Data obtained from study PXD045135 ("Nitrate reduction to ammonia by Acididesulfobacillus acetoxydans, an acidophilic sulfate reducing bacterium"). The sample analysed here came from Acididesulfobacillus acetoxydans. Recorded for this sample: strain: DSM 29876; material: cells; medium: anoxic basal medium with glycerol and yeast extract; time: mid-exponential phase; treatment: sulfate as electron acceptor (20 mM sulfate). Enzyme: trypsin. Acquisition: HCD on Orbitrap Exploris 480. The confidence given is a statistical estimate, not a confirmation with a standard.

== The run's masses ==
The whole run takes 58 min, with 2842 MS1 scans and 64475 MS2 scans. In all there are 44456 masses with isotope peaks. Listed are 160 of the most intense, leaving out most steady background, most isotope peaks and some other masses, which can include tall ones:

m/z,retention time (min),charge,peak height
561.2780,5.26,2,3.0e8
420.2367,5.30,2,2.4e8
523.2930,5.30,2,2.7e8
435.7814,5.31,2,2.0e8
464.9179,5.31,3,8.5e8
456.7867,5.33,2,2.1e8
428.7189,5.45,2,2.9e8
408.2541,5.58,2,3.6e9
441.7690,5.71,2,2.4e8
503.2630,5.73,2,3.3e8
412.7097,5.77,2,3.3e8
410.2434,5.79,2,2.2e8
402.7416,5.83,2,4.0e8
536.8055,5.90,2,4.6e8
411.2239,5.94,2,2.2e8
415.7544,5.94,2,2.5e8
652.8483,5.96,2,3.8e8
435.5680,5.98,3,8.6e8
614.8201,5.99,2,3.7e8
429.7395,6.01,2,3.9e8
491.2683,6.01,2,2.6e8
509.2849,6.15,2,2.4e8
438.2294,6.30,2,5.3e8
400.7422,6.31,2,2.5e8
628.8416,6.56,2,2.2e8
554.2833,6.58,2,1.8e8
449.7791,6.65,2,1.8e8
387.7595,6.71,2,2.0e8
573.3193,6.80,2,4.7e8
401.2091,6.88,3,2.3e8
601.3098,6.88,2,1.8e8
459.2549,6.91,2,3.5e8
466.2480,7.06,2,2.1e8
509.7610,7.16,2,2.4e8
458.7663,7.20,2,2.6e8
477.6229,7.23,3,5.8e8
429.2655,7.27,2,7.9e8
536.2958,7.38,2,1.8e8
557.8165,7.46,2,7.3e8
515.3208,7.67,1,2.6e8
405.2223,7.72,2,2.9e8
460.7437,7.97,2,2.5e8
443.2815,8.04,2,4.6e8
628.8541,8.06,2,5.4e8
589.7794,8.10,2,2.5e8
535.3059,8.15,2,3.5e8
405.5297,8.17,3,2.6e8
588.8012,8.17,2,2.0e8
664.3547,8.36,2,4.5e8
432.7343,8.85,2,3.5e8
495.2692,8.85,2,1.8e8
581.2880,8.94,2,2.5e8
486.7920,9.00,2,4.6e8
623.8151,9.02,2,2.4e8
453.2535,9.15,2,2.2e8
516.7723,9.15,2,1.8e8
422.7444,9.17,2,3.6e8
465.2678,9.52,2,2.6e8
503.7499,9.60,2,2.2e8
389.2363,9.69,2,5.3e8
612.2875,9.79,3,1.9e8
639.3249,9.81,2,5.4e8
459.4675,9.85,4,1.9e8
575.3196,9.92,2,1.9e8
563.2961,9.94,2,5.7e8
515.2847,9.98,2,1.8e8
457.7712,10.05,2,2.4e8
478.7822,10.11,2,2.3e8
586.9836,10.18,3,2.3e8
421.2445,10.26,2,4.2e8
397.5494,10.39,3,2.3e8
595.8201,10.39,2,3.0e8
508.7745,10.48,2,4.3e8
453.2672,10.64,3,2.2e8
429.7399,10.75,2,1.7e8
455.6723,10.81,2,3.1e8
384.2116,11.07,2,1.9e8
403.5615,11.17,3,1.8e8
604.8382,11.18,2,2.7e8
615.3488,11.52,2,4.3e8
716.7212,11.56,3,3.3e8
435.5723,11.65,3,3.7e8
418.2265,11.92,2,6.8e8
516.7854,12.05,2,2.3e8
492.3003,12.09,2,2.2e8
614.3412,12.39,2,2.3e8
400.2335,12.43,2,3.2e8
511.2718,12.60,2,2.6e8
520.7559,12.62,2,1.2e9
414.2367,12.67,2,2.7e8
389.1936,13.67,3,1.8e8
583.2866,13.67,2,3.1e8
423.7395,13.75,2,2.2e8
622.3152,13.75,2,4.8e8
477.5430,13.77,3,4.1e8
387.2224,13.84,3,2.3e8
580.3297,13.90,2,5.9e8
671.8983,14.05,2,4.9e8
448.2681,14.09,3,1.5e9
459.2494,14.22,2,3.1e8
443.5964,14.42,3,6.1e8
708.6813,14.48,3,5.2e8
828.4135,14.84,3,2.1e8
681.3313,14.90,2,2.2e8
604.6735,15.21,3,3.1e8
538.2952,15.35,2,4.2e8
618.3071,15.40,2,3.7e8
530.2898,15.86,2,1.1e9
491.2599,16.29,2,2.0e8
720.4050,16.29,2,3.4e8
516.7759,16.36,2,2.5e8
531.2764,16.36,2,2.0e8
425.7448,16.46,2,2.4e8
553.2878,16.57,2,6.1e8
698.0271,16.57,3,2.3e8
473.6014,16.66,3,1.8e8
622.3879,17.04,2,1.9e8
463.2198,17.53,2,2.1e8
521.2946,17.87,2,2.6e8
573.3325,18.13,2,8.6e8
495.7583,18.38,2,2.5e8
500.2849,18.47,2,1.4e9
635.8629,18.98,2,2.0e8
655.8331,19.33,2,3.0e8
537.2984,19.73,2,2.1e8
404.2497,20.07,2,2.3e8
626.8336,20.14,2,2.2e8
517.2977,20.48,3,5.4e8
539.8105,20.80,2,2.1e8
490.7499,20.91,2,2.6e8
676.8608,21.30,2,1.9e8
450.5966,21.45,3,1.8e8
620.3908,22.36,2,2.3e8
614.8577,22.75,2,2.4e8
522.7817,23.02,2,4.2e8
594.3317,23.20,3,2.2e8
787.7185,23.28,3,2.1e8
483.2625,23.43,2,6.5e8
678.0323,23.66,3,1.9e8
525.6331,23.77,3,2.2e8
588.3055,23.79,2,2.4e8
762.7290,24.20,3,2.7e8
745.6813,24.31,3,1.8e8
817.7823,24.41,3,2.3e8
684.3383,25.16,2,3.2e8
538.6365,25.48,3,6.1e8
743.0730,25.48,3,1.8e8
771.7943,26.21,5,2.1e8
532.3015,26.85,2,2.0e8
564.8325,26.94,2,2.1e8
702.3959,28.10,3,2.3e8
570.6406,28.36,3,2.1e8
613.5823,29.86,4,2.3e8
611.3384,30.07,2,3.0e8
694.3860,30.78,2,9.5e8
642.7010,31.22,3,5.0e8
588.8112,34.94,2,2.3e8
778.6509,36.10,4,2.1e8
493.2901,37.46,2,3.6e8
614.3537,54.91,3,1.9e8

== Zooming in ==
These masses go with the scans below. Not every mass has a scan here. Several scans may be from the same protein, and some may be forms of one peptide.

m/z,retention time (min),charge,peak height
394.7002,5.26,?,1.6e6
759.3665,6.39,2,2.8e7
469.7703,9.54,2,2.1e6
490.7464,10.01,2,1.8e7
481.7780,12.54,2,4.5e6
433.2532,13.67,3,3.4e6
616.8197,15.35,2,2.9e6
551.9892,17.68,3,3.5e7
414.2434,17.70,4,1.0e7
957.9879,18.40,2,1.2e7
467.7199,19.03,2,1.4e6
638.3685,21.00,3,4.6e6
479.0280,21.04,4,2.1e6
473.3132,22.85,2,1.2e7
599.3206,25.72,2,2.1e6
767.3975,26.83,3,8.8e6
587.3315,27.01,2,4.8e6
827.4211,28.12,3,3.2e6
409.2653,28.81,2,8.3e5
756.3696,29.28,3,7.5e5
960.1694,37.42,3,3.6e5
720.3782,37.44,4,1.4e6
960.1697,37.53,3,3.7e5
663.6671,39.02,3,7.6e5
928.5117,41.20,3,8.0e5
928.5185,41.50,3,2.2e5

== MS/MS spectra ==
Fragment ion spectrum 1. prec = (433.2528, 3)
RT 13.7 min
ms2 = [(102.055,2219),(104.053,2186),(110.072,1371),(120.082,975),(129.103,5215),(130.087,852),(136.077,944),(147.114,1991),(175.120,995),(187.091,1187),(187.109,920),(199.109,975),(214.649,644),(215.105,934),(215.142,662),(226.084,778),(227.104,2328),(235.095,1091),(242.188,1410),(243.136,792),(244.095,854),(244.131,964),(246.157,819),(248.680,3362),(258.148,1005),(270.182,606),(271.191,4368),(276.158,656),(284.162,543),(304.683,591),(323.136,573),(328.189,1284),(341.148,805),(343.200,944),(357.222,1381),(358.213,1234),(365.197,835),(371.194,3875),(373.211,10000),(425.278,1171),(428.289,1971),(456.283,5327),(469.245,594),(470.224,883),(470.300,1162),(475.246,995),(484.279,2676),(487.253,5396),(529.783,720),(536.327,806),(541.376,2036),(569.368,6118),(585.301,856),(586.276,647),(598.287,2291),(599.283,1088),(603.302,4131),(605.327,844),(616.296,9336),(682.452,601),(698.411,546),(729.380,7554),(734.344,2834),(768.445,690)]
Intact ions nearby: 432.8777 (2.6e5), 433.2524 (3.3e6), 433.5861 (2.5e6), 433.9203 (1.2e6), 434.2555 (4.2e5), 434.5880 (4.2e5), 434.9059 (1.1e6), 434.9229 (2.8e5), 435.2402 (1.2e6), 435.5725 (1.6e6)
Fragment annotation: 147.114 = y1, 276.158 = y2, 373.211 = y3, 187.109 = y3++, 487.253 = y4, 244.131 = y4++, 616.296 = y5, 729.380 = y6, 365.197 = y6++, 242.188 = b2, 456.283 = b4, 569.368 = b5, 682.452 = b6, 129.103 = y1-H2O, 130.087 = y1-NH3, 258.148 = y2-H2O, 469.245 = y4-H2O, 470.224 = y4-NH3, 598.287 = y5-H2O, 428.289 = a4, 541.376 = a5, 199.109 = int(PE-CO), 215.105 = int(DV), 215.142 = int(IE-CO), 226.084 = int(EN-H2O), 227.104 = int(PE), 243.136 = int(IE), 244.095 = int(EN), 323.136 = int(ENP-H2O), 328.189 = int(DVI), 341.148 = int(ENP), 343.200 = int(KDV), 102.055 = Imm-E
First choice: IKDVIIENPEK, secure, 99%
From: Cytochrome-c3 hydrogenase, gamma subunit (DEACI_4123, A0A8S0X7G8)

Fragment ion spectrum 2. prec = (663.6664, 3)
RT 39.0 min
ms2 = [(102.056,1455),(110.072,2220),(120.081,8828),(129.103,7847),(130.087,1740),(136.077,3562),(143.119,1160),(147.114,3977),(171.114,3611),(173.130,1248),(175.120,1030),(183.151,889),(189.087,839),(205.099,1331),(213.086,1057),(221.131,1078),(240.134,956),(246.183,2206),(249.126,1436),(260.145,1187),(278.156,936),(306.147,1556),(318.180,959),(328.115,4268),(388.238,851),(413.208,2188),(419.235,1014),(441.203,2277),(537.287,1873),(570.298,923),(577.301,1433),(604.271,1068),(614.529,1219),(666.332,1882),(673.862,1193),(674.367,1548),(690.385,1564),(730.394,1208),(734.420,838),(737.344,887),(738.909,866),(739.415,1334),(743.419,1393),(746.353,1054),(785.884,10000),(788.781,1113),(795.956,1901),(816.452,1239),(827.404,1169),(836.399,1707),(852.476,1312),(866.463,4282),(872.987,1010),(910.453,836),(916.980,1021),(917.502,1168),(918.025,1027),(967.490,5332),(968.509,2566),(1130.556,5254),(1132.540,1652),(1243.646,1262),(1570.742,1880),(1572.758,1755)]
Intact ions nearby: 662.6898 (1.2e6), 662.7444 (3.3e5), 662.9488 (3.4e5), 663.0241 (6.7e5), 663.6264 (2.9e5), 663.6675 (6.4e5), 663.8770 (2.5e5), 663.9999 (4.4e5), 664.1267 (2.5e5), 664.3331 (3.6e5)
Fragment annotation: 147.114 = y1, 278.156 = y2, 537.287 = y4, 666.332 = y5, 866.463 = y7, 967.490 = y8, 1130.556 = y9, 1243.646 = y10, 737.344 = y12++, 1570.742 = y13, 785.884 = y13++, 836.399 = y14++, 171.114 = b2, 318.180 = b3, 419.235 = b4, 129.103 = y1-H2O, 130.087 = y1-NH3, 260.145 = y2-H2O, 388.238 = y3-H2O, 827.404 = y14-H2O++, 143.119 = a2, 189.087 = int(TS), 205.099 = int(GF), 213.086 = int(PD), 306.147 = int(GFT), 328.115 = int(PDD), 102.056 = Imm-E, 120.081 = Imm-F, 136.077 = Imm-Y
First choice: IGFTPDDIYTSLEMKMK, secure, 99%
From: Cytochrome-c3 hydrogenase, gamma subunit (DEACI_4123, A0A8S0X7G8)

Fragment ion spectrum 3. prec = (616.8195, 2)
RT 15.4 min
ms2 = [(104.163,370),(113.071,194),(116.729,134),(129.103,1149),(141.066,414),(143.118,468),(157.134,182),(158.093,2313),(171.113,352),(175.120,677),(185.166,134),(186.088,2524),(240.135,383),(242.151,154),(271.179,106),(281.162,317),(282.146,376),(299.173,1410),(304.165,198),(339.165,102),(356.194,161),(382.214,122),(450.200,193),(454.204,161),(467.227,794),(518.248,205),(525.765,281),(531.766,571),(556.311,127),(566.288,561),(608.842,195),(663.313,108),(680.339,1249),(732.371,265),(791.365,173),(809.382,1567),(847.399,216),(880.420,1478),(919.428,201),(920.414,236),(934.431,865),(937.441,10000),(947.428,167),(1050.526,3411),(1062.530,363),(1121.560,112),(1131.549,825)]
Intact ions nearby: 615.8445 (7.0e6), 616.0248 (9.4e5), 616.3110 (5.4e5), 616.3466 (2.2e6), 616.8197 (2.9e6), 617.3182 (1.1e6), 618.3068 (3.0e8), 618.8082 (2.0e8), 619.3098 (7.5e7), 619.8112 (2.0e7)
Fragment annotation: 175.120 = y1, 304.165 = y2, 732.371 = y5, 847.399 = y6, 934.431 = y7, 1062.530 = y8, 531.766 = y8++, 171.113 = b2, 158.093 = y1-NH3, 143.118 = a2
First choice: AVKSDWELER, secure, 99%
From: Creatinase/Aminopeptidase P/Spt16, N-terminal (DEACI_0686, A0A8S0XV61)

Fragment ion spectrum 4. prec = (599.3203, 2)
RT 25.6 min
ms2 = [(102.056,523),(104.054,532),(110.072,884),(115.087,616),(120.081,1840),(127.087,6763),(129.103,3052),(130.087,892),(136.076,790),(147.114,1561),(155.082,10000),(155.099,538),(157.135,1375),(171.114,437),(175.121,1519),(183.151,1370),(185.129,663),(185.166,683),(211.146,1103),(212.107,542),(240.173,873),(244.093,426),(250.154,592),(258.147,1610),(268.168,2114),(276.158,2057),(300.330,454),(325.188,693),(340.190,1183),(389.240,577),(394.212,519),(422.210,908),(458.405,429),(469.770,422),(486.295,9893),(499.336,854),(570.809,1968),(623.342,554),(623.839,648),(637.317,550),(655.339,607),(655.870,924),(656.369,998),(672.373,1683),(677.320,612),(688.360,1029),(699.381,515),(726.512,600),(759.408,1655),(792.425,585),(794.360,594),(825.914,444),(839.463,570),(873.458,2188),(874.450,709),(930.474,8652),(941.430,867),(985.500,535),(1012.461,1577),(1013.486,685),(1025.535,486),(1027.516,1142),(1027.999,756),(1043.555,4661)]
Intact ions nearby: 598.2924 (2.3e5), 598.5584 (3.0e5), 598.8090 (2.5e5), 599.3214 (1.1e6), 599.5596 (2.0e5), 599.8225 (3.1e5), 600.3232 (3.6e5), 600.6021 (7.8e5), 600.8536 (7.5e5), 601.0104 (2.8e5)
Fragment annotation: 147.114 = y1, 276.158 = y2, 389.240 = y3, 486.295 = y4, 672.373 = y5, 759.408 = y6, 873.458 = y7, 930.474 = y8, 1043.555 = y9, 570.809 = y10++, 155.082 = b2, 268.168 = b3, 325.188 = b4, 129.103 = y1-H2O, 130.087 = y1-NH3, 258.147 = y2-H2O, 655.339 = y5-NH3, 1025.535 = y9-H2O, 250.154 = b3-H2O, 422.210 = b5-NH3, 127.087 = a2, 240.173 = a3, 171.114 = int(LG), 183.151 = int(PL-CO), 211.146 = int(PL), 340.190 = int(PIE), 102.056 = Imm-E
First choice: GPLGNSWPIEK, secure, 99%
From: Cytochrome-c3 hydrogenase, gamma subunit (DEACI_4123, A0A8S0X7G8)

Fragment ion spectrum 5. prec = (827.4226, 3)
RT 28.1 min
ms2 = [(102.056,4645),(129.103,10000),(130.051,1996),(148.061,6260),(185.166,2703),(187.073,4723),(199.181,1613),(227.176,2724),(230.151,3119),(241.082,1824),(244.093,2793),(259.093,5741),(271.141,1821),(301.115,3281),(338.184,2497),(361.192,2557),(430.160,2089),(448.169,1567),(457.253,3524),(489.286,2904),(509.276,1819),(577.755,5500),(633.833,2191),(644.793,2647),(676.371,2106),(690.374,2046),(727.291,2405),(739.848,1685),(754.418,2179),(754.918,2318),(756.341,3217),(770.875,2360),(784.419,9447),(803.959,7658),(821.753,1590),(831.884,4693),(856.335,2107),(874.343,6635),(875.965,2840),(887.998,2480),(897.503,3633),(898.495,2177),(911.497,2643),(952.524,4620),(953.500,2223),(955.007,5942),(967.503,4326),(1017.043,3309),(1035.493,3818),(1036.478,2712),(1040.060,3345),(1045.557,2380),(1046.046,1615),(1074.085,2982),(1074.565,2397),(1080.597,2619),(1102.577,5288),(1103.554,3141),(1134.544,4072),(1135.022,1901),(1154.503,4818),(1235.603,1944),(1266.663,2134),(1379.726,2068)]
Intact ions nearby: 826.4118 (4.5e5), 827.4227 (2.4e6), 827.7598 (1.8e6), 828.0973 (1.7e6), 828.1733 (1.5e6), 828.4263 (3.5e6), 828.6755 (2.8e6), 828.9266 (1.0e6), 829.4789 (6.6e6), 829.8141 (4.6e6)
Fragment annotation: 148.061 = y1, 448.169 = y5, 874.343 = y9, 230.151 = b2, 361.192 = b3, 489.286 = b4, 967.503 = b8, 1080.597 = b9, 1266.663 = b11, 633.833 = b11++, 1379.726 = b12, 690.374 = b12++, 754.418 = b13++, 803.959 = b14++, 887.998 = b16++, 952.524 = b17++, 1017.043 = b18++, 1045.557 = b19++, 1102.577 = b21++, 130.051 = y1-H2O, 259.093 = y2-H2O, 430.160 = y5-H2O, 856.335 = y9-H2O, 821.753 = p-NH3+++, 244.093 = int(EGG), 301.115 = int(EGGG), 102.056 = Imm-E, 754.918 = b13++ isotope
First choice: TKMKPYFALGELKVPAEEGGGEE, secure, 99%
From: Ketoisovalerate oxidoreductase subunit VorA (DEACI_0622, A0A8S0XAK0)

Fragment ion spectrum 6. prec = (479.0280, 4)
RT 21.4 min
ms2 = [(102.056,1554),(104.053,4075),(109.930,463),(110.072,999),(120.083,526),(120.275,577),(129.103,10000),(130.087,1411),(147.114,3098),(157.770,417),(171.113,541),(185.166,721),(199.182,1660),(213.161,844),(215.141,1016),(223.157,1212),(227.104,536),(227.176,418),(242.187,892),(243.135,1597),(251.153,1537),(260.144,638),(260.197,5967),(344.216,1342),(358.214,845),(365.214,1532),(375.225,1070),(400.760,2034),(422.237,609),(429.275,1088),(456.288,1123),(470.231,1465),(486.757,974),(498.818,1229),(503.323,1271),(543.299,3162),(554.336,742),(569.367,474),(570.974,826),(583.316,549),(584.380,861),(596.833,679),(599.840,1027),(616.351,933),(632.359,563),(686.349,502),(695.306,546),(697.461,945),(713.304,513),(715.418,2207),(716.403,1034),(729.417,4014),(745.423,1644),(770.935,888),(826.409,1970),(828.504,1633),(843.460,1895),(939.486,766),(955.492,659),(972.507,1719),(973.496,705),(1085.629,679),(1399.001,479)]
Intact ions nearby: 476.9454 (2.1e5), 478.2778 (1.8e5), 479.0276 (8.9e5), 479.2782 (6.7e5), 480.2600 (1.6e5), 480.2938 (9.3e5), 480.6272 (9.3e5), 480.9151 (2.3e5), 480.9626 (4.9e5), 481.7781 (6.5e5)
Fragment annotation: 147.114 = y1, 260.197 = y2, 375.225 = y3, 503.323 = y4, 632.359 = y5, 729.417 = y6, 365.214 = y6++, 843.460 = y7, 422.237 = y7++, 972.507 = y8, 486.757 = y8++, 543.299 = y9++, 599.840 = y10++, 770.935 = y13++, 260.144 = b2, 616.351 = b5, 715.418 = b6, 358.214 = b6++, 828.504 = b7, 129.103 = y1-H2O, 130.087 = y1-NH3, 242.187 = y2-H2O, 185.166 = int(VI-CO), 199.182 = int(II-CO), 213.161 = int(VI), 215.141 = int(IE-CO), 227.104 = int(PE), 227.176 = int(II), 243.135 = int(IE), 102.056 = Imm-E, 104.053 = Imm-M
First choice: MKIKDVIIENPEKDLK, secure, 99%
From: Cytochrome-c3 hydrogenase, gamma subunit (DEACI_4123, A0A8S0X7G8)

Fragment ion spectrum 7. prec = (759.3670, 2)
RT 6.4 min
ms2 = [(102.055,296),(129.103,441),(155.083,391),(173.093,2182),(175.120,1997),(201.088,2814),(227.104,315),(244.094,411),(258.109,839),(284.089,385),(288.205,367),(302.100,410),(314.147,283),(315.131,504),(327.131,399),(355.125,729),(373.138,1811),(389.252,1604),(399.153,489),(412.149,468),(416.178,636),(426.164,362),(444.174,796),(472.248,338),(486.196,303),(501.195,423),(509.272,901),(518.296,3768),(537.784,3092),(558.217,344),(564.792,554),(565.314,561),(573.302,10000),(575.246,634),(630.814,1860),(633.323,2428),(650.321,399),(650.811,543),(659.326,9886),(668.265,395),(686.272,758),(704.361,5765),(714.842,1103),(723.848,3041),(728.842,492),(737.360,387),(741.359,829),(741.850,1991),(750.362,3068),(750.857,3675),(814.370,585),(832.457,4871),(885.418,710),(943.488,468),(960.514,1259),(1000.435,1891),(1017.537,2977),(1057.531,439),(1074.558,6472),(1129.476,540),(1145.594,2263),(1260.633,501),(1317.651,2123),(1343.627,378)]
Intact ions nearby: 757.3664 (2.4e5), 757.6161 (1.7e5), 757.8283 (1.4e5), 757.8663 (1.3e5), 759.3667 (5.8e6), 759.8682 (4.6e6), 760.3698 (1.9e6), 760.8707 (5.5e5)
Fragment annotation: 175.120 = y1, 288.205 = y2, 389.252 = y3, 518.296 = y4, 633.323 = y5, 704.361 = y6, 832.457 = y7, 960.514 = y8, 1017.537 = y9, 509.272 = y9++, 1074.558 = y10, 537.784 = y10++, 1145.594 = y11, 573.302 = y11++, 1260.633 = y12, 630.814 = y12++, 1317.651 = y13, 659.326 = y13++, 723.848 = y14++, 201.088 = b2, 258.109 = b3, 373.138 = b4, 444.174 = b5, 501.195 = b6, 558.217 = b7, 686.272 = b8, 814.370 = b9, 885.418 = b10, 1000.435 = b11, 1129.476 = b12, 943.488 = y8-NH3, 472.248 = y8-NH3++, 1057.531 = y10-NH3, 564.792 = y11-NH3++, 650.321 = y13-H2O++, 650.811 = y13-NH3++, 714.842 = y14-H2O++, 355.125 = b4-H2O, 426.164 = b5-H2O, 668.265 = b8-H2O, 173.093 = a2, 416.178 = a5, 750.362 = p-H2O++, 750.857 = p-NH3++, 244.094 = int(GDA), 284.089 = int(EGD-H2O), 302.100 = int(EGD), 314.147 = int(AGGQ), 102.055 = Imm-E
First choice: AEGDAGGQKADETLR, secure, 99%
From: Creatinase/Aminopeptidase P/Spt16, N-terminal (DEACI_0686, A0A8S0XV61)

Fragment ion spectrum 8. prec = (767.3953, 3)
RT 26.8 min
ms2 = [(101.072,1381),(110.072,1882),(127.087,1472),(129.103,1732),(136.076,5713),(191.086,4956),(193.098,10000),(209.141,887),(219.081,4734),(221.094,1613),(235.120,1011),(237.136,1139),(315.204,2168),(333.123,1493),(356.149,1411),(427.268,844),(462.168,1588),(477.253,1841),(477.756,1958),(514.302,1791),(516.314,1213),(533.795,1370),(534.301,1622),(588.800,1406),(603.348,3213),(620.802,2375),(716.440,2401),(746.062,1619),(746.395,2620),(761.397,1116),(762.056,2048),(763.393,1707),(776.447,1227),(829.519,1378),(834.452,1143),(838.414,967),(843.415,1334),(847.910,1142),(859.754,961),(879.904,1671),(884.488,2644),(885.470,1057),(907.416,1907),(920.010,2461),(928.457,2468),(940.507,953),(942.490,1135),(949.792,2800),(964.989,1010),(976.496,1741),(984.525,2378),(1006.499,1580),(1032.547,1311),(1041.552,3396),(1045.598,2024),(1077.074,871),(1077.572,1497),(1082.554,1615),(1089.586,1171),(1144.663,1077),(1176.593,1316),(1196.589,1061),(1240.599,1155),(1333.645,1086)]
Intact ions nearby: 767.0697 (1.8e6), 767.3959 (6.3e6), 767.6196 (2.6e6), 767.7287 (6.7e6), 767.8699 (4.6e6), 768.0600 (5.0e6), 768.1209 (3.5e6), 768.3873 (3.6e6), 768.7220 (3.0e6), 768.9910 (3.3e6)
Fragment annotation: 516.314 = y6, 603.348 = y7, 716.440 = y8, 829.519 = y9, 1045.598 = y11, 1144.663 = y12, 776.447 = y16++, 884.488 = y18++, 920.010 = y19++, 984.525 = y20++, 1041.552 = y21++, 1077.074 = y22++, 219.081 = b2, 333.123 = b3, 462.168 = b4, 514.302 = y11-H2O++, 1032.547 = y21-H2O++, 191.086 = a2, 746.062 = p-CH4SO+++, 761.397 = p-H2O+++, 315.204 = int(KVS), 110.072 = Imm-H, 746.395 = p-CH4SO+++ isotope, 1077.572 = y22++ isotope
First choice: M[+15.9949]ANEATDAHAKVSELISKAGGIA, secure, 99%
From: Spore coat protein CotF-like (DEACI_2497, A0A8S0W3M0)

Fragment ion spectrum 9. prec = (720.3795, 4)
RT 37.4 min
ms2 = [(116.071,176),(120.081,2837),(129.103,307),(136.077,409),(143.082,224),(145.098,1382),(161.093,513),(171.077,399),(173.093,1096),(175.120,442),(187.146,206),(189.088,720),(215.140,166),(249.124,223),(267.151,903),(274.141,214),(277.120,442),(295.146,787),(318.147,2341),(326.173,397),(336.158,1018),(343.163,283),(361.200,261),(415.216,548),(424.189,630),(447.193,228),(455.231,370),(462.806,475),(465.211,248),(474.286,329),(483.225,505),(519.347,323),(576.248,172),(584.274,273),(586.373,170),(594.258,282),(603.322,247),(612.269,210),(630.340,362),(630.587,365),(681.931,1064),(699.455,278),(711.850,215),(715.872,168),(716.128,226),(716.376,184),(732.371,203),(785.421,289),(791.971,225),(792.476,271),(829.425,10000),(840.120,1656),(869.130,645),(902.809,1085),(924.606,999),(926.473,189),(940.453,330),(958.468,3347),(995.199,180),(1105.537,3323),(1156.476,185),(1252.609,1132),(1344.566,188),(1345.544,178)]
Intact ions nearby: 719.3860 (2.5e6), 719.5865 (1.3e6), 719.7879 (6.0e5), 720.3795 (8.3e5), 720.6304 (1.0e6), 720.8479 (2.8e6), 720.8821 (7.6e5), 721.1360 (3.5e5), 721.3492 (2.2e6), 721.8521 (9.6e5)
Fragment annotation: 175.120 = y1, 586.373 = y5, 699.455 = y6, 924.606 = y8, 462.806 = y8++, 519.347 = y9++, 681.931 = y12++, 791.971 = y14++, 840.120 = y22+++, 869.130 = y23+++, 902.809 = y24+++, 173.093 = b2, 274.141 = b3, 343.163 = b4-H2O, 145.098 = a2, 715.872 = p-H2O++++, 716.128 = p-NH3++++, 318.147 = int(PYG), 326.173 = int(PLD), 136.077 = Imm-Y, 716.376 = p-NH3++++ isotope, 792.476 = y14++ isotope
First choice: TATSPYGRDESMGYPLDLPKLLAQVR, probable, 90%
From: Ketoisovalerate oxidoreductase subunit VorA (DEACI_0622, A0A8S0XAK0)
Probably co-isolated: STFFEPEELWR [z=2] - 189.088 = b2, 336.158 = b3, 361.200 = y2, 474.286 = y3, 483.225 = b4, 612.269 = b5, 732.371 = y5, 829.425 = y6, 958.468 = y7, 1105.537 = y8, 1252.609 = y9

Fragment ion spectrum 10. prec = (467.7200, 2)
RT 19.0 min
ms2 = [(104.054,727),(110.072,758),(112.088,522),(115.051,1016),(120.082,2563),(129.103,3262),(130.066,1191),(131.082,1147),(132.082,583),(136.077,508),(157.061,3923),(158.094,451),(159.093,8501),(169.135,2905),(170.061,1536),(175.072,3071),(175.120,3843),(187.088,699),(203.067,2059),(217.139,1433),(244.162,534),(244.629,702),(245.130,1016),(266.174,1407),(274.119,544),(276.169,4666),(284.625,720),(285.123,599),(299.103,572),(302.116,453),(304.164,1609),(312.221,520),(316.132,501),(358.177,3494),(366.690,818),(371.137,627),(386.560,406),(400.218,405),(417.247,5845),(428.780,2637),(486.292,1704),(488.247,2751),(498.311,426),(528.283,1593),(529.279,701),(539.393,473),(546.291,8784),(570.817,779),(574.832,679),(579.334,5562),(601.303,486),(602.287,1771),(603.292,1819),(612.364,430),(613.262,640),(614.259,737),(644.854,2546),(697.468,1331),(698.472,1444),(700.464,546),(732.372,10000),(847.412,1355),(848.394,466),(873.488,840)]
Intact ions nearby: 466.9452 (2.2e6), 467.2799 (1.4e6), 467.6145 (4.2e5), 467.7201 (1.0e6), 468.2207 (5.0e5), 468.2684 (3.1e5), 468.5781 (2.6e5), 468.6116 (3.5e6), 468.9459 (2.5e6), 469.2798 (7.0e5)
Compared with scan 3, this peptide measures about 298.20 Da lighter. The peaks in common include that scan's y1, y2 and y5.
Fragment annotation: 175.120 = y1, 304.164 = y2, 417.247 = y3, 546.291 = y4, 732.372 = y5, 366.690 = y5++, 203.067 = b2, 158.094 = y1-NH3, 400.218 = y3-NH3, 528.283 = y4-H2O, 358.177 = y5-NH3++, 371.137 = b3-H2O, 613.262 = b5-H2O, 175.072 = a2, 274.119 = int(DW-CO), 302.116 = int(DW), 316.132 = int(WE), 112.088 = Imm-R-NH3, 159.093 = Imm-W
First choice: SDWELER, secure, 99%
From: Creatinase/Aminopeptidase P/Spt16, N-terminal (DEACI_0686, A0A8S0XV61)
Probably co-isolated: KILALTGVNPDTR [z=3] - 276.169 = y2, 488.247 = y4, 539.393 = b5, 602.287 = y5, 697.468 = b7

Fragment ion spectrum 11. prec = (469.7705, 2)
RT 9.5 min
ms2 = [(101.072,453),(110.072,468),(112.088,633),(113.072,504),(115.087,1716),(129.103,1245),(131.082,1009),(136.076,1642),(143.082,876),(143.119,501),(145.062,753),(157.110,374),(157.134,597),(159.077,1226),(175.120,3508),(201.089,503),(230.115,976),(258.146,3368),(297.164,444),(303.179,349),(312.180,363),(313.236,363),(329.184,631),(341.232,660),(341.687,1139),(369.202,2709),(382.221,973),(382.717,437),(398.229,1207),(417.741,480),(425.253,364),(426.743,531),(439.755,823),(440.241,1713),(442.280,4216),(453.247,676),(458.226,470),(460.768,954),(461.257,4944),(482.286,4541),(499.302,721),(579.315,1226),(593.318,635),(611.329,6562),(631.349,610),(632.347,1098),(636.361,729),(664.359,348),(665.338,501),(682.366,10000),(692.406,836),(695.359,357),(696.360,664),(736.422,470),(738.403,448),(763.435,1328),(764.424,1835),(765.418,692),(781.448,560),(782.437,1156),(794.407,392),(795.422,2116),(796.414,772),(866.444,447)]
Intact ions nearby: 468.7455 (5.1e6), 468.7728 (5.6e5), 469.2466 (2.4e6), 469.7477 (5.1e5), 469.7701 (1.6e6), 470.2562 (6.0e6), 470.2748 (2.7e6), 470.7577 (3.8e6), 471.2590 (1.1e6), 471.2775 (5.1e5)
Fragment annotation: 175.120 = y1, 303.179 = y2, 440.241 = y3, 159.077 = b2, 230.115 = b3, 499.302 = b5, 636.361 = b6, 764.424 = b7, 382.717 = b7++, 157.110 = y1-H2O, 579.315 = y4-NH3, 692.406 = y5-NH3, 763.435 = y6-NH3, 382.221 = y6-NH3++, 417.741 = y7-NH3++, 131.082 = a2, 736.422 = a7, 460.768 = p-H2O++, 461.257 = p-NH3++, 341.232 = int(AIR), 101.072 = Imm-Q, 110.072 = Imm-H, 112.088 = Imm-R-NH3
First choice: SAAIRHQR, probable, 95%
From: Creatinase/Aminopeptidase P/Spt16, N-terminal (DEACI_0686, A0A8S0XV61)

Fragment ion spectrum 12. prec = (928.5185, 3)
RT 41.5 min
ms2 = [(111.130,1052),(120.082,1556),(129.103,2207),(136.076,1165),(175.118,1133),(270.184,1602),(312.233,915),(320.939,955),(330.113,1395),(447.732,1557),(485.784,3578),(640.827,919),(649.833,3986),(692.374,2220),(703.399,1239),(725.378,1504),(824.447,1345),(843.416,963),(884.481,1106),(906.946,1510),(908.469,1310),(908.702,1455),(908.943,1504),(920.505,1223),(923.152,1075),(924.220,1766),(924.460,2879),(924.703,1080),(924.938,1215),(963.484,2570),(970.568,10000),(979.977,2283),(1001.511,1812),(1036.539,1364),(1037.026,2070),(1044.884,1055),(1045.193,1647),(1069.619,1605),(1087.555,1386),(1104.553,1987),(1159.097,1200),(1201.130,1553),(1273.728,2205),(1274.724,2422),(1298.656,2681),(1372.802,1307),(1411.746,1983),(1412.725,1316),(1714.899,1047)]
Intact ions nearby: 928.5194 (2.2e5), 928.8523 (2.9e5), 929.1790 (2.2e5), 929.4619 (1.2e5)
Fragment annotation: 703.399 = y6, 970.568 = y9, 485.784 = y9++, 1069.619 = y10, 1273.728 = y12, 1372.802 = y13, 884.481 = b8, 1298.656 = b12, 649.833 = b12++, 1411.746 = b13, 1714.899 = b16, 129.103 = y1-H2O, 640.827 = b12-H2O++, 270.184 = int(GIV), 120.082 = Imm-F, 1274.724 = y12 isotope
First choice: LTIDRGVEGWNGIVGFVPAVTEQVVK, probable, 90%
From: Cytochrome-c3 hydrogenase, gamma subunit (DEACI_4123, A0A8S0X7G8)

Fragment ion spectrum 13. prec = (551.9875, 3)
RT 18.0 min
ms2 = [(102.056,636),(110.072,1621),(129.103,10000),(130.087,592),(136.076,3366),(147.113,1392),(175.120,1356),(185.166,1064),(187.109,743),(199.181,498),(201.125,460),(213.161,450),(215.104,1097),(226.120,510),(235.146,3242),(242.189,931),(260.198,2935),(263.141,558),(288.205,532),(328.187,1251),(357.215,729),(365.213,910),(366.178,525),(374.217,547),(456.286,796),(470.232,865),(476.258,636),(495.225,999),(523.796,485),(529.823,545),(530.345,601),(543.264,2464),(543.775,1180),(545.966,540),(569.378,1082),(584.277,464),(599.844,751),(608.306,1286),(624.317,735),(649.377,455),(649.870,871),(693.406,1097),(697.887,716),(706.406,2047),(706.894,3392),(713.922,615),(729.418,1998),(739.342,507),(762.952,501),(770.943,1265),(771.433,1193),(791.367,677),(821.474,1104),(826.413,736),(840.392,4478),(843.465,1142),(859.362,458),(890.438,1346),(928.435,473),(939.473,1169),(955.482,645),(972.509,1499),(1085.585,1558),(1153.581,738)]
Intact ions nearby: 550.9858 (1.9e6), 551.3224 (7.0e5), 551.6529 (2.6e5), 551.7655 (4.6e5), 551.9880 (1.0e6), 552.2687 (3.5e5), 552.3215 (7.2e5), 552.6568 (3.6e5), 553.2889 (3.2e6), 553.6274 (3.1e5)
Against scan 6, this peptide measures about 259.14 Da lighter. Shared peaks include that scan's y1, y2, y6, y6++, y7, y8, y10++ and y13++. Moved by the same mass: scan 6's b5 to 357.215 (b3 here), b6 to 456.286 (b4 here).
Fragment annotation: 147.113 = y1, 260.198 = y2, 729.418 = y6, 365.213 = y6++, 843.465 = y7, 972.509 = y8, 1085.585 = y9, 599.844 = y10++, 649.377 = y11++, 706.894 = y12++, 770.943 = y13++, 242.189 = b2, 357.215 = b3, 456.286 = b4, 569.378 = b5, 697.887 = b12++, 129.103 = y1-H2O, 130.087 = y1-NH3, 955.482 = y8-NH3, 470.232 = int(PEKD), 102.056 = Imm-E
First choice: IKDVIIENPEKDLK, secure, 99%
From: Cytochrome-c3 hydrogenase, gamma subunit (DEACI_4123, A0A8S0X7G8)

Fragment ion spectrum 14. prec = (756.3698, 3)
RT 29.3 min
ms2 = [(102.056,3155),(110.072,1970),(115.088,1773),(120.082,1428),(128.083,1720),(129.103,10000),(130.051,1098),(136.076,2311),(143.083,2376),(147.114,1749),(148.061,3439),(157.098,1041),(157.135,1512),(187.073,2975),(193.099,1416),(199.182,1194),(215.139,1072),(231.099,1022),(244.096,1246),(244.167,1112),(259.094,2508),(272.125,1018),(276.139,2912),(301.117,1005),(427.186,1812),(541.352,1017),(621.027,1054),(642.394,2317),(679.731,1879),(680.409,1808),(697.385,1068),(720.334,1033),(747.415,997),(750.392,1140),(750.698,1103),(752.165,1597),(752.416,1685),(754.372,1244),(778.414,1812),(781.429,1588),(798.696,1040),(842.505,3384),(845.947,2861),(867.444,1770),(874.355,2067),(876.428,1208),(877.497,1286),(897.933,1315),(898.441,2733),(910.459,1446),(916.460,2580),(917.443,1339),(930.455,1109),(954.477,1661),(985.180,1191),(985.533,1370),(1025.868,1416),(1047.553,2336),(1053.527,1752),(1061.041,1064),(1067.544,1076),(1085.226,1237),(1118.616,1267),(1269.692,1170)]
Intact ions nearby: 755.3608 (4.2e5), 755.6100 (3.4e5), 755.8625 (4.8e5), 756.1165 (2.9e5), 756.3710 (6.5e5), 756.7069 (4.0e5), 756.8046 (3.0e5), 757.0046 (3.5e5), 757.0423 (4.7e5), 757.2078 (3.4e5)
Against scan 5, the neutral mass is about 213.16 Da lighter. Shared peaks include scan 5's y1 and y9. Shifted by that mass, divided by the ion's charge: that scan's b9 to 867.444 (b7 here), b11 to 1053.527 (b9 here), b14++ to 697.385 (b12++ here), b16++ to 781.429 (b14++ here), b17++ to 845.947 (b15++ here).
Fragment annotation: 148.061 = y1, 874.355 = y9, 276.139 = b2, 754.372 = b6, 867.444 = b7, 1053.527 = b9, 697.385 = b12++, 781.429 = b14++, 845.947 = b15++, 910.459 = b16++, 130.051 = y1-H2O, 259.094 = y2-H2O, 930.455 = b17-NH3++, 750.698 = p-NH3+++, 244.096 = int(EGG), 301.117 = int(EGGG), 427.186 = int(PAEE), 102.056 = Imm-E, 120.082 = Imm-F, 136.076 = Imm-Y
First choice: M[+15.9949]KPYFALGELKVPAEEGGGEE, probable, 90%
From: Ketoisovalerate oxidoreductase subunit VorA (DEACI_0622, A0A8S0XAK0)

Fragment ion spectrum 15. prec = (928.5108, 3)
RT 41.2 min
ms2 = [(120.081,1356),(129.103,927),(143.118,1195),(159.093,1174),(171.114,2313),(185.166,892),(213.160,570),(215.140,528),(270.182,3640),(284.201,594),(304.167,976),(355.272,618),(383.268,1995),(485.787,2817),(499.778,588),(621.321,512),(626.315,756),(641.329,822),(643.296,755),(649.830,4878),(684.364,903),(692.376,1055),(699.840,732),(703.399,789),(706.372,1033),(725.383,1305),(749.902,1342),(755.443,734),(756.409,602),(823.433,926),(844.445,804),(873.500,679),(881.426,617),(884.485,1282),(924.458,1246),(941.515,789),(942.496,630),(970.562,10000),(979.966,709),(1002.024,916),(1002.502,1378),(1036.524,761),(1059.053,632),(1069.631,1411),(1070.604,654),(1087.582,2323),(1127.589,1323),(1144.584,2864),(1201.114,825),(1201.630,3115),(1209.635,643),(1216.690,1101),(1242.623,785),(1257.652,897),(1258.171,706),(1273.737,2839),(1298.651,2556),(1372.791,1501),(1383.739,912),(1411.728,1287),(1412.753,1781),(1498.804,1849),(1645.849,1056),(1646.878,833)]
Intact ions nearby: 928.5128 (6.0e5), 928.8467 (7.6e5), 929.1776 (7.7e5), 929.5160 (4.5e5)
The same precursor as scan 12 and at about the same time. Shared peaks include scan 12's b12++, b13, y6, y9, y9++, y10, y12 and y13.
Fragment annotation: 703.399 = y6, 873.500 = y8, 970.562 = y9, 485.787 = y9++, 1069.631 = y10, 1216.690 = y11, 1273.737 = y12, 1372.791 = y13, 215.140 = b2, 755.443 = b7, 884.485 = b8, 941.515 = b9, 1127.589 = b10, 621.321 = b11++, 1298.651 = b12, 649.830 = b12++, 1411.728 = b13, 706.372 = b13++, 129.103 = y1-H2O, 1383.739 = a13, 185.166 = int(IV-CO), 213.160 = int(IV), 304.167 = int(VGF), 626.315 = int(PAVTEQ), 120.081 = Imm-F, 159.093 = Imm-W
First choice: LTIDRGVEGWNGIVGFVPAVTEQVVK, secure, 99%
From: Cytochrome-c3 hydrogenase, gamma subunit (DEACI_4123, A0A8S0X7G8)
Probably co-isolated: VAVLIDGLEDIFPDAKTDVAQQNALK [z=3] - 171.114 = b2, 270.182 = b3, 383.268 = b4, 1087.582 = y10, 1645.849 = y15

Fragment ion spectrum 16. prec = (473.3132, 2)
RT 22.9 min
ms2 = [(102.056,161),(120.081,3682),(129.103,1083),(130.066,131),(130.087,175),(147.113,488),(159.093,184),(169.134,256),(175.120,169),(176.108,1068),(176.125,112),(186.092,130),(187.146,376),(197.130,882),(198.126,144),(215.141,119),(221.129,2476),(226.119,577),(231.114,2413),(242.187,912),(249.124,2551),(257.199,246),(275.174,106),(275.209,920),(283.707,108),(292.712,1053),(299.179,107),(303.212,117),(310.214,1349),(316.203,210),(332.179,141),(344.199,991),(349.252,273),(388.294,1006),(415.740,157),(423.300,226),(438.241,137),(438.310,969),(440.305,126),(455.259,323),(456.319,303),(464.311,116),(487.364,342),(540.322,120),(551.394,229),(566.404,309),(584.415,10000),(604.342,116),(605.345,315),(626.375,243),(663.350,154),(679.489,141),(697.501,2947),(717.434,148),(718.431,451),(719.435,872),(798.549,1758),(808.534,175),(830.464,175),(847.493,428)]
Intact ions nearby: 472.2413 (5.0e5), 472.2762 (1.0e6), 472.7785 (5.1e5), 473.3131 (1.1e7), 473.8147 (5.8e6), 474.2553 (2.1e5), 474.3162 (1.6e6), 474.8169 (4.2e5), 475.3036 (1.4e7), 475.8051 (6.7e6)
Fragment annotation: 147.113 = y1, 275.209 = y2, 388.294 = y3, 487.364 = y4, 584.415 = y5, 292.712 = y5++, 697.501 = y6, 349.252 = y6++, 798.549 = y7, 249.124 = b2, 129.103 = y1-H2O, 130.087 = y1-NH3, 257.199 = y2-H2O, 231.114 = b2-H2O, 344.199 = b3-H2O, 540.322 = b5-H2O, 221.129 = a2, 464.311 = p-H2O++, 169.134 = int(PV-CO), 187.146 = int(TI-CO), 197.130 = int(PV), 215.141 = int(TI), 242.187 = int(LK), 310.214 = int(IPV), 423.300 = int(IPVL), 438.310 = int(PVLK), 120.081 = Imm-F
First choice: FTIPVLKK, secure, 99%
From: Cytochrome-c3 hydrogenase, gamma subunit (DEACI_4123, A0A8S0X7G8)

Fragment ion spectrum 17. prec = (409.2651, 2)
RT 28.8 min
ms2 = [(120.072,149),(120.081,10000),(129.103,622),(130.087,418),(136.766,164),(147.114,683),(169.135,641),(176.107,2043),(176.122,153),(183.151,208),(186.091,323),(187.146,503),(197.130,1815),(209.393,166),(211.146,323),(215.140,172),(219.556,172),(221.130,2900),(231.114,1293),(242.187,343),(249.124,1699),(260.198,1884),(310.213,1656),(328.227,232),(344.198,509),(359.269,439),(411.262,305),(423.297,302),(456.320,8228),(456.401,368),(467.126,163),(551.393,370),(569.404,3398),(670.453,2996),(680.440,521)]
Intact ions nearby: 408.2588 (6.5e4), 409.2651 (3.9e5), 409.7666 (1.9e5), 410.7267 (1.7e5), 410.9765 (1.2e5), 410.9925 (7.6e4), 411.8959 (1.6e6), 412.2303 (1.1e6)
Against scan 16, the neutral mass is about 128.10 Da lighter. Shared peaks include scan 16's b2 and y1. Moved by the same mass: scan 16's y3 to 260.198 (y2 here), y4 to 359.269 (y3 here), y5 to 456.320 (y4 here), y6 to 569.404 (y5 here), y7 to 670.453 (y6 here).
Fragment annotation: 147.114 = y1, 260.198 = y2, 359.269 = y3, 456.320 = y4, 569.404 = y5, 670.453 = y6, 249.124 = b2, 129.103 = y1-H2O, 130.087 = y1-NH3, 242.187 = y2-H2O, 231.114 = b2-H2O, 344.198 = b3-H2O, 221.130 = a2, 169.135 = int(PV-CO), 183.151 = int(IP-CO), 187.146 = int(TI-CO), 197.130 = int(PV), 211.146 = int(IP), 215.140 = int(TI), 310.213 = int(IPV), 411.262 = int(TIPV), 423.297 = int(IPVL), 120.081 = Imm-F
First choice: FTIPVLK, secure, 99%
From: Cytochrome-c3 hydrogenase, gamma subunit (DEACI_4123, A0A8S0X7G8)

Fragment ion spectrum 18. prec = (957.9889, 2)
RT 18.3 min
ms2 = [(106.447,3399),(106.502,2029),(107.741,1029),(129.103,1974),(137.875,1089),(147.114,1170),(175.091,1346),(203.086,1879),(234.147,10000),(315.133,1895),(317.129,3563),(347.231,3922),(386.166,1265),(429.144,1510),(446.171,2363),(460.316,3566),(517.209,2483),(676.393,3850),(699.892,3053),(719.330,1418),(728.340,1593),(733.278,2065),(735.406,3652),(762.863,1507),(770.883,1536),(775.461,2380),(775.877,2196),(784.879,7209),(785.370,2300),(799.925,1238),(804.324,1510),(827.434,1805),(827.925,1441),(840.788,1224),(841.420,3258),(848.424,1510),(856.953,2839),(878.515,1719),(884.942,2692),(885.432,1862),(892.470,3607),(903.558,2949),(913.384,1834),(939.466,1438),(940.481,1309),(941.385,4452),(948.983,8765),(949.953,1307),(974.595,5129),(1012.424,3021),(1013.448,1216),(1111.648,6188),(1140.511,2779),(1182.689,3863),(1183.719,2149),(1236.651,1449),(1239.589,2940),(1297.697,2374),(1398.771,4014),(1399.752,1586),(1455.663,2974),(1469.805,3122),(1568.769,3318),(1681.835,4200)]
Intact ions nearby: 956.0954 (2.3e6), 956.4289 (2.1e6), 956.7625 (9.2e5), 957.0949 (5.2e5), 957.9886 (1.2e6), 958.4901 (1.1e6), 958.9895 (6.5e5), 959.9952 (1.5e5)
Fragment annotation: 147.114 = y1, 234.147 = y2, 347.231 = y3, 460.316 = y4, 676.393 = y6, 775.461 = y7, 903.558 = y8, 974.595 = y9, 1111.648 = y10, 1182.689 = y11, 1398.771 = y13, 699.892 = y13++, 1469.805 = y14, 735.406 = y14++, 799.925 = y15++, 856.953 = y16++, 892.470 = y17++, 203.086 = b2, 317.129 = b3, 446.171 = b4, 517.209 = b5, 733.278 = b7, 804.324 = b8, 941.385 = b9, 1012.424 = b10, 1140.511 = b11, 1239.589 = b12, 1455.663 = b14, 728.340 = b14++, 784.879 = b15++, 1681.835 = b16, 841.420 = b16++, 884.942 = b17++, 129.103 = y1-H2O, 429.144 = b4-NH3, 719.330 = b14-H2O++, 775.877 = b15-H2O++, 175.091 = a2, 913.384 = a9, 948.983 = p-H2O++, 315.133 = int(ANE), 386.166 = int(ANEA)
First choice: MANEATDAHAKVSELISK, secure, 99%
From: Spore coat protein CotF-like (DEACI_2497, A0A8S0W3M0)

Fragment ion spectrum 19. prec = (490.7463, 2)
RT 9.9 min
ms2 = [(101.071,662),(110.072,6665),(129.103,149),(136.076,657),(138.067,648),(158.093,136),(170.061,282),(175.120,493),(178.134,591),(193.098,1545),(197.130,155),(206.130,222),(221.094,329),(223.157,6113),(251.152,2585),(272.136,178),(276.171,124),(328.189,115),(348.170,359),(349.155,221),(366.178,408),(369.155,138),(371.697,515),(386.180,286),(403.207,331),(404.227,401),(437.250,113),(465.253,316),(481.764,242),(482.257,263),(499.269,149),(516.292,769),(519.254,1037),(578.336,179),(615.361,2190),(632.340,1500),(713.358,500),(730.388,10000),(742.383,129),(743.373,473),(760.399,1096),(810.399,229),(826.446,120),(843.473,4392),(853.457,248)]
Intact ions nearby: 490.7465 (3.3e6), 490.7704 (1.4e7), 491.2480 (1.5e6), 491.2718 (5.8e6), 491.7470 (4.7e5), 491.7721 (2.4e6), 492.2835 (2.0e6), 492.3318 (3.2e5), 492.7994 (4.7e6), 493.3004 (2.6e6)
Fragment annotation: 175.120 = y1, 276.171 = y2, 404.227 = y3, 519.254 = y4, 632.340 = y5, 760.399 = y6, 221.094 = b2, 349.155 = b3, 158.093 = y1-NH3, 742.383 = y6-H2O, 743.373 = y6-NH3, 371.697 = y6-H2O++, 193.098 = a2, 101.071 = Imm-Q, 136.076 = Imm-Y
First choice: GYQIDQTR, secure, 99%
From: Creatinase/Aminopeptidase P/Spt16, N-terminal (DEACI_0686, A0A8S0XV61)
Probably co-isolated: HIDVLNNR [z=2] - 251.152 = b2, 366.178 = b3, 403.207 = y3, 516.292 = y4, 578.336 = b5, 615.361 = y5, 730.388 = y6, 843.473 = y7

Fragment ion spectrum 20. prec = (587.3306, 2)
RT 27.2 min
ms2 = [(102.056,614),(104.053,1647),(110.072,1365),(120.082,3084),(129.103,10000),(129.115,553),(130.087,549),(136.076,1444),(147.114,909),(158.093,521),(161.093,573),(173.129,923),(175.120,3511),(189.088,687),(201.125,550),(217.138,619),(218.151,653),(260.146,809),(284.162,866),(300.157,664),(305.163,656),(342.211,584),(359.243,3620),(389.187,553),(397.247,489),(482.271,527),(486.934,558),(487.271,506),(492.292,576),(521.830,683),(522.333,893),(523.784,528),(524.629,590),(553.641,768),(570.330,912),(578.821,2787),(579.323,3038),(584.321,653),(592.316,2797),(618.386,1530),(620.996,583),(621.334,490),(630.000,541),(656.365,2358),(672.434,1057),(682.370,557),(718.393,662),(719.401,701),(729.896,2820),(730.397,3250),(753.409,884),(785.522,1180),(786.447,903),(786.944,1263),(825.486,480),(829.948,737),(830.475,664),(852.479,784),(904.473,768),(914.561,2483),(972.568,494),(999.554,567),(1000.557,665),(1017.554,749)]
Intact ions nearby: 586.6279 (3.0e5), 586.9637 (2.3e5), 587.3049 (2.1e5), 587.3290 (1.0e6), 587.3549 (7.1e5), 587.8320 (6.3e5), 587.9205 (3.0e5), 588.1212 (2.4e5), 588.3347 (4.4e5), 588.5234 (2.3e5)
Fragment annotation: 175.120 = y1, 492.292 = y4, 621.334 = y5, 718.393 = y6, 904.473 = y7, 1017.554 = y8, 682.370 = b5, 753.409 = b6, 852.479 = b7, 999.554 = b8, 158.093 = y1-NH3, 305.163 = y2-NH3, 129.115 = a1, 578.821 = p-NH3++, 300.157 = int(EAV), 102.056 = Imm-E, 120.082 = Imm-F, 579.323 = p-NH3++ isotope, 1000.557 = b8 isotope
First choice: RLWPEAVFR, secure, 99%
From: Creatinase/Aminopeptidase P/Spt16, N-terminal (DEACI_0686, A0A8S0XV61)
Probably co-isolated: MKELVELLAK [z=2] - 147.114 = y1, 218.151 = y2, 260.146 = b2, 389.187 = b3, 672.434 = y6, 785.522 = y7, 914.561 = y8

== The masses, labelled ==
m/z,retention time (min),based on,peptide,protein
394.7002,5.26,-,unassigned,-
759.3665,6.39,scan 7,AEGDAGGQKADETLR,"Creatinase/Aminopeptidase P/Spt16, N-terminal (A0A8S0XV61)"
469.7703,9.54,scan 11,SAAIRHQR,"Creatinase/Aminopeptidase P/Spt16, N-terminal (A0A8S0XV61)"
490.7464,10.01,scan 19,GYQIDQTR,"Creatinase/Aminopeptidase P/Spt16, N-terminal (A0A8S0XV61)"
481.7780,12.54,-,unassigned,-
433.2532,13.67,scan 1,IKDVIIENPEK,"Cytochrome-c3 hydrogenase, gamma subunit (A0A8S0X7G8)"
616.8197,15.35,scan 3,AVKSDWELER,"Creatinase/Aminopeptidase P/Spt16, N-terminal (A0A8S0XV61)"
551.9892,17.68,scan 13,IKDVIIENPEKDLK,"Cytochrome-c3 hydrogenase, gamma subunit (A0A8S0X7G8)"
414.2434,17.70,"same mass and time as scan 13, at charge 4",IKDVIIENPEKDLK,"Cytochrome-c3 hydrogenase, gamma subunit (A0A8S0X7G8)"
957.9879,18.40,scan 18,MANEATDAHAKVSELISK,Spore coat protein CotF-like (A0A8S0W3M0)
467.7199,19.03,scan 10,SDWELER,"Creatinase/Aminopeptidase P/Spt16, N-terminal (A0A8S0XV61)"
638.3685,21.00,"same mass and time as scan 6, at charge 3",MKIKDVIIENPEKDLK,"Cytochrome-c3 hydrogenase, gamma subunit (A0A8S0X7G8)"
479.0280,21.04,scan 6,MKIKDVIIENPEKDLK,"Cytochrome-c3 hydrogenase, gamma subunit (A0A8S0X7G8)"
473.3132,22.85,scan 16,FTIPVLKK,"Cytochrome-c3 hydrogenase, gamma subunit (A0A8S0X7G8)"
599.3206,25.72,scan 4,GPLGNSWPIEK,"Cytochrome-c3 hydrogenase, gamma subunit (A0A8S0X7G8)"
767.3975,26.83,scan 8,M[+15.9949]ANEATDAHAKVSELISKAGGIA,Spore coat protein CotF-like (A0A8S0W3M0)
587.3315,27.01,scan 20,RLWPEAVFR,"Creatinase/Aminopeptidase P/Spt16, N-terminal (A0A8S0XV61)"
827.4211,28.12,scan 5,TKMKPYFALGELKVPAEEGGGEE,Ketoisovalerate oxidoreductase subunit VorA (A0A8S0XAK0)
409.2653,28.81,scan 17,FTIPVLK,"Cytochrome-c3 hydrogenase, gamma subunit (A0A8S0X7G8)"
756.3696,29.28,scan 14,M[+15.9949]KPYFALGELKVPAEEGGGEE,Ketoisovalerate oxidoreductase subunit VorA (A0A8S0XAK0)
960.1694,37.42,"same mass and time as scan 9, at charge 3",TATSPYGRDESMGYPLDLPKLLAQVR,Ketoisovalerate oxidoreductase subunit VorA (A0A8S0XAK0)
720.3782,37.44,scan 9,TATSPYGRDESMGYPLDLPKLLAQVR,Ketoisovalerate oxidoreductase subunit VorA (A0A8S0XAK0)
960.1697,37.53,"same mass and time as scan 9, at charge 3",TATSPYGRDESMGYPLDLPKLLAQVR,Ketoisovalerate oxidoreductase subunit VorA (A0A8S0XAK0)
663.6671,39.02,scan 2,IGFTPDDIYTSLEMKMK,"Cytochrome-c3 hydrogenase, gamma subunit (A0A8S0X7G8)"
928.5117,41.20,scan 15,LTIDRGVEGWNGIVGFVPAVTEQVVK,"Cytochrome-c3 hydrogenase, gamma subunit (A0A8S0X7G8)"
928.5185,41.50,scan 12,LTIDRGVEGWNGIVGFVPAVTEQVVK,"Cytochrome-c3 hydrogenase, gamma subunit (A0A8S0X7G8)"

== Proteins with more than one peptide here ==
- Scans 1, 2, 4, 6, 12, 13, 15, 16 and 17: 8 peptides of Cytochrome-c3 hydrogenase, gamma subunit (DEACI_4123, A0A8S0X7G8). These scans cover residues 22-37, 111-121, 189-214 and 232-256 of its 291 residues.
- Scans 3, 7, 10, 11, 19 and 20: 6 peptides of Creatinase/Aminopeptidase P/Spt16, N-terminal (DEACI_0686, A0A8S0XV61). These scans cover residues 115-123, 126-143, 252-259 and 397-411 of its 411 residues.
- Scans 5, 9 and 14: 3 peptides of Ketoisovalerate oxidoreductase subunit VorA (DEACI_0622, A0A8S0XAK0). These scans cover residues 142-167 and 229-251 of its 251 residues.
- Scans 8 and 18: 2 peptides of Spore coat protein CotF-like (DEACI_2497, A0A8S0W3M0). These scans cover residues 43-65 of its 65 residues.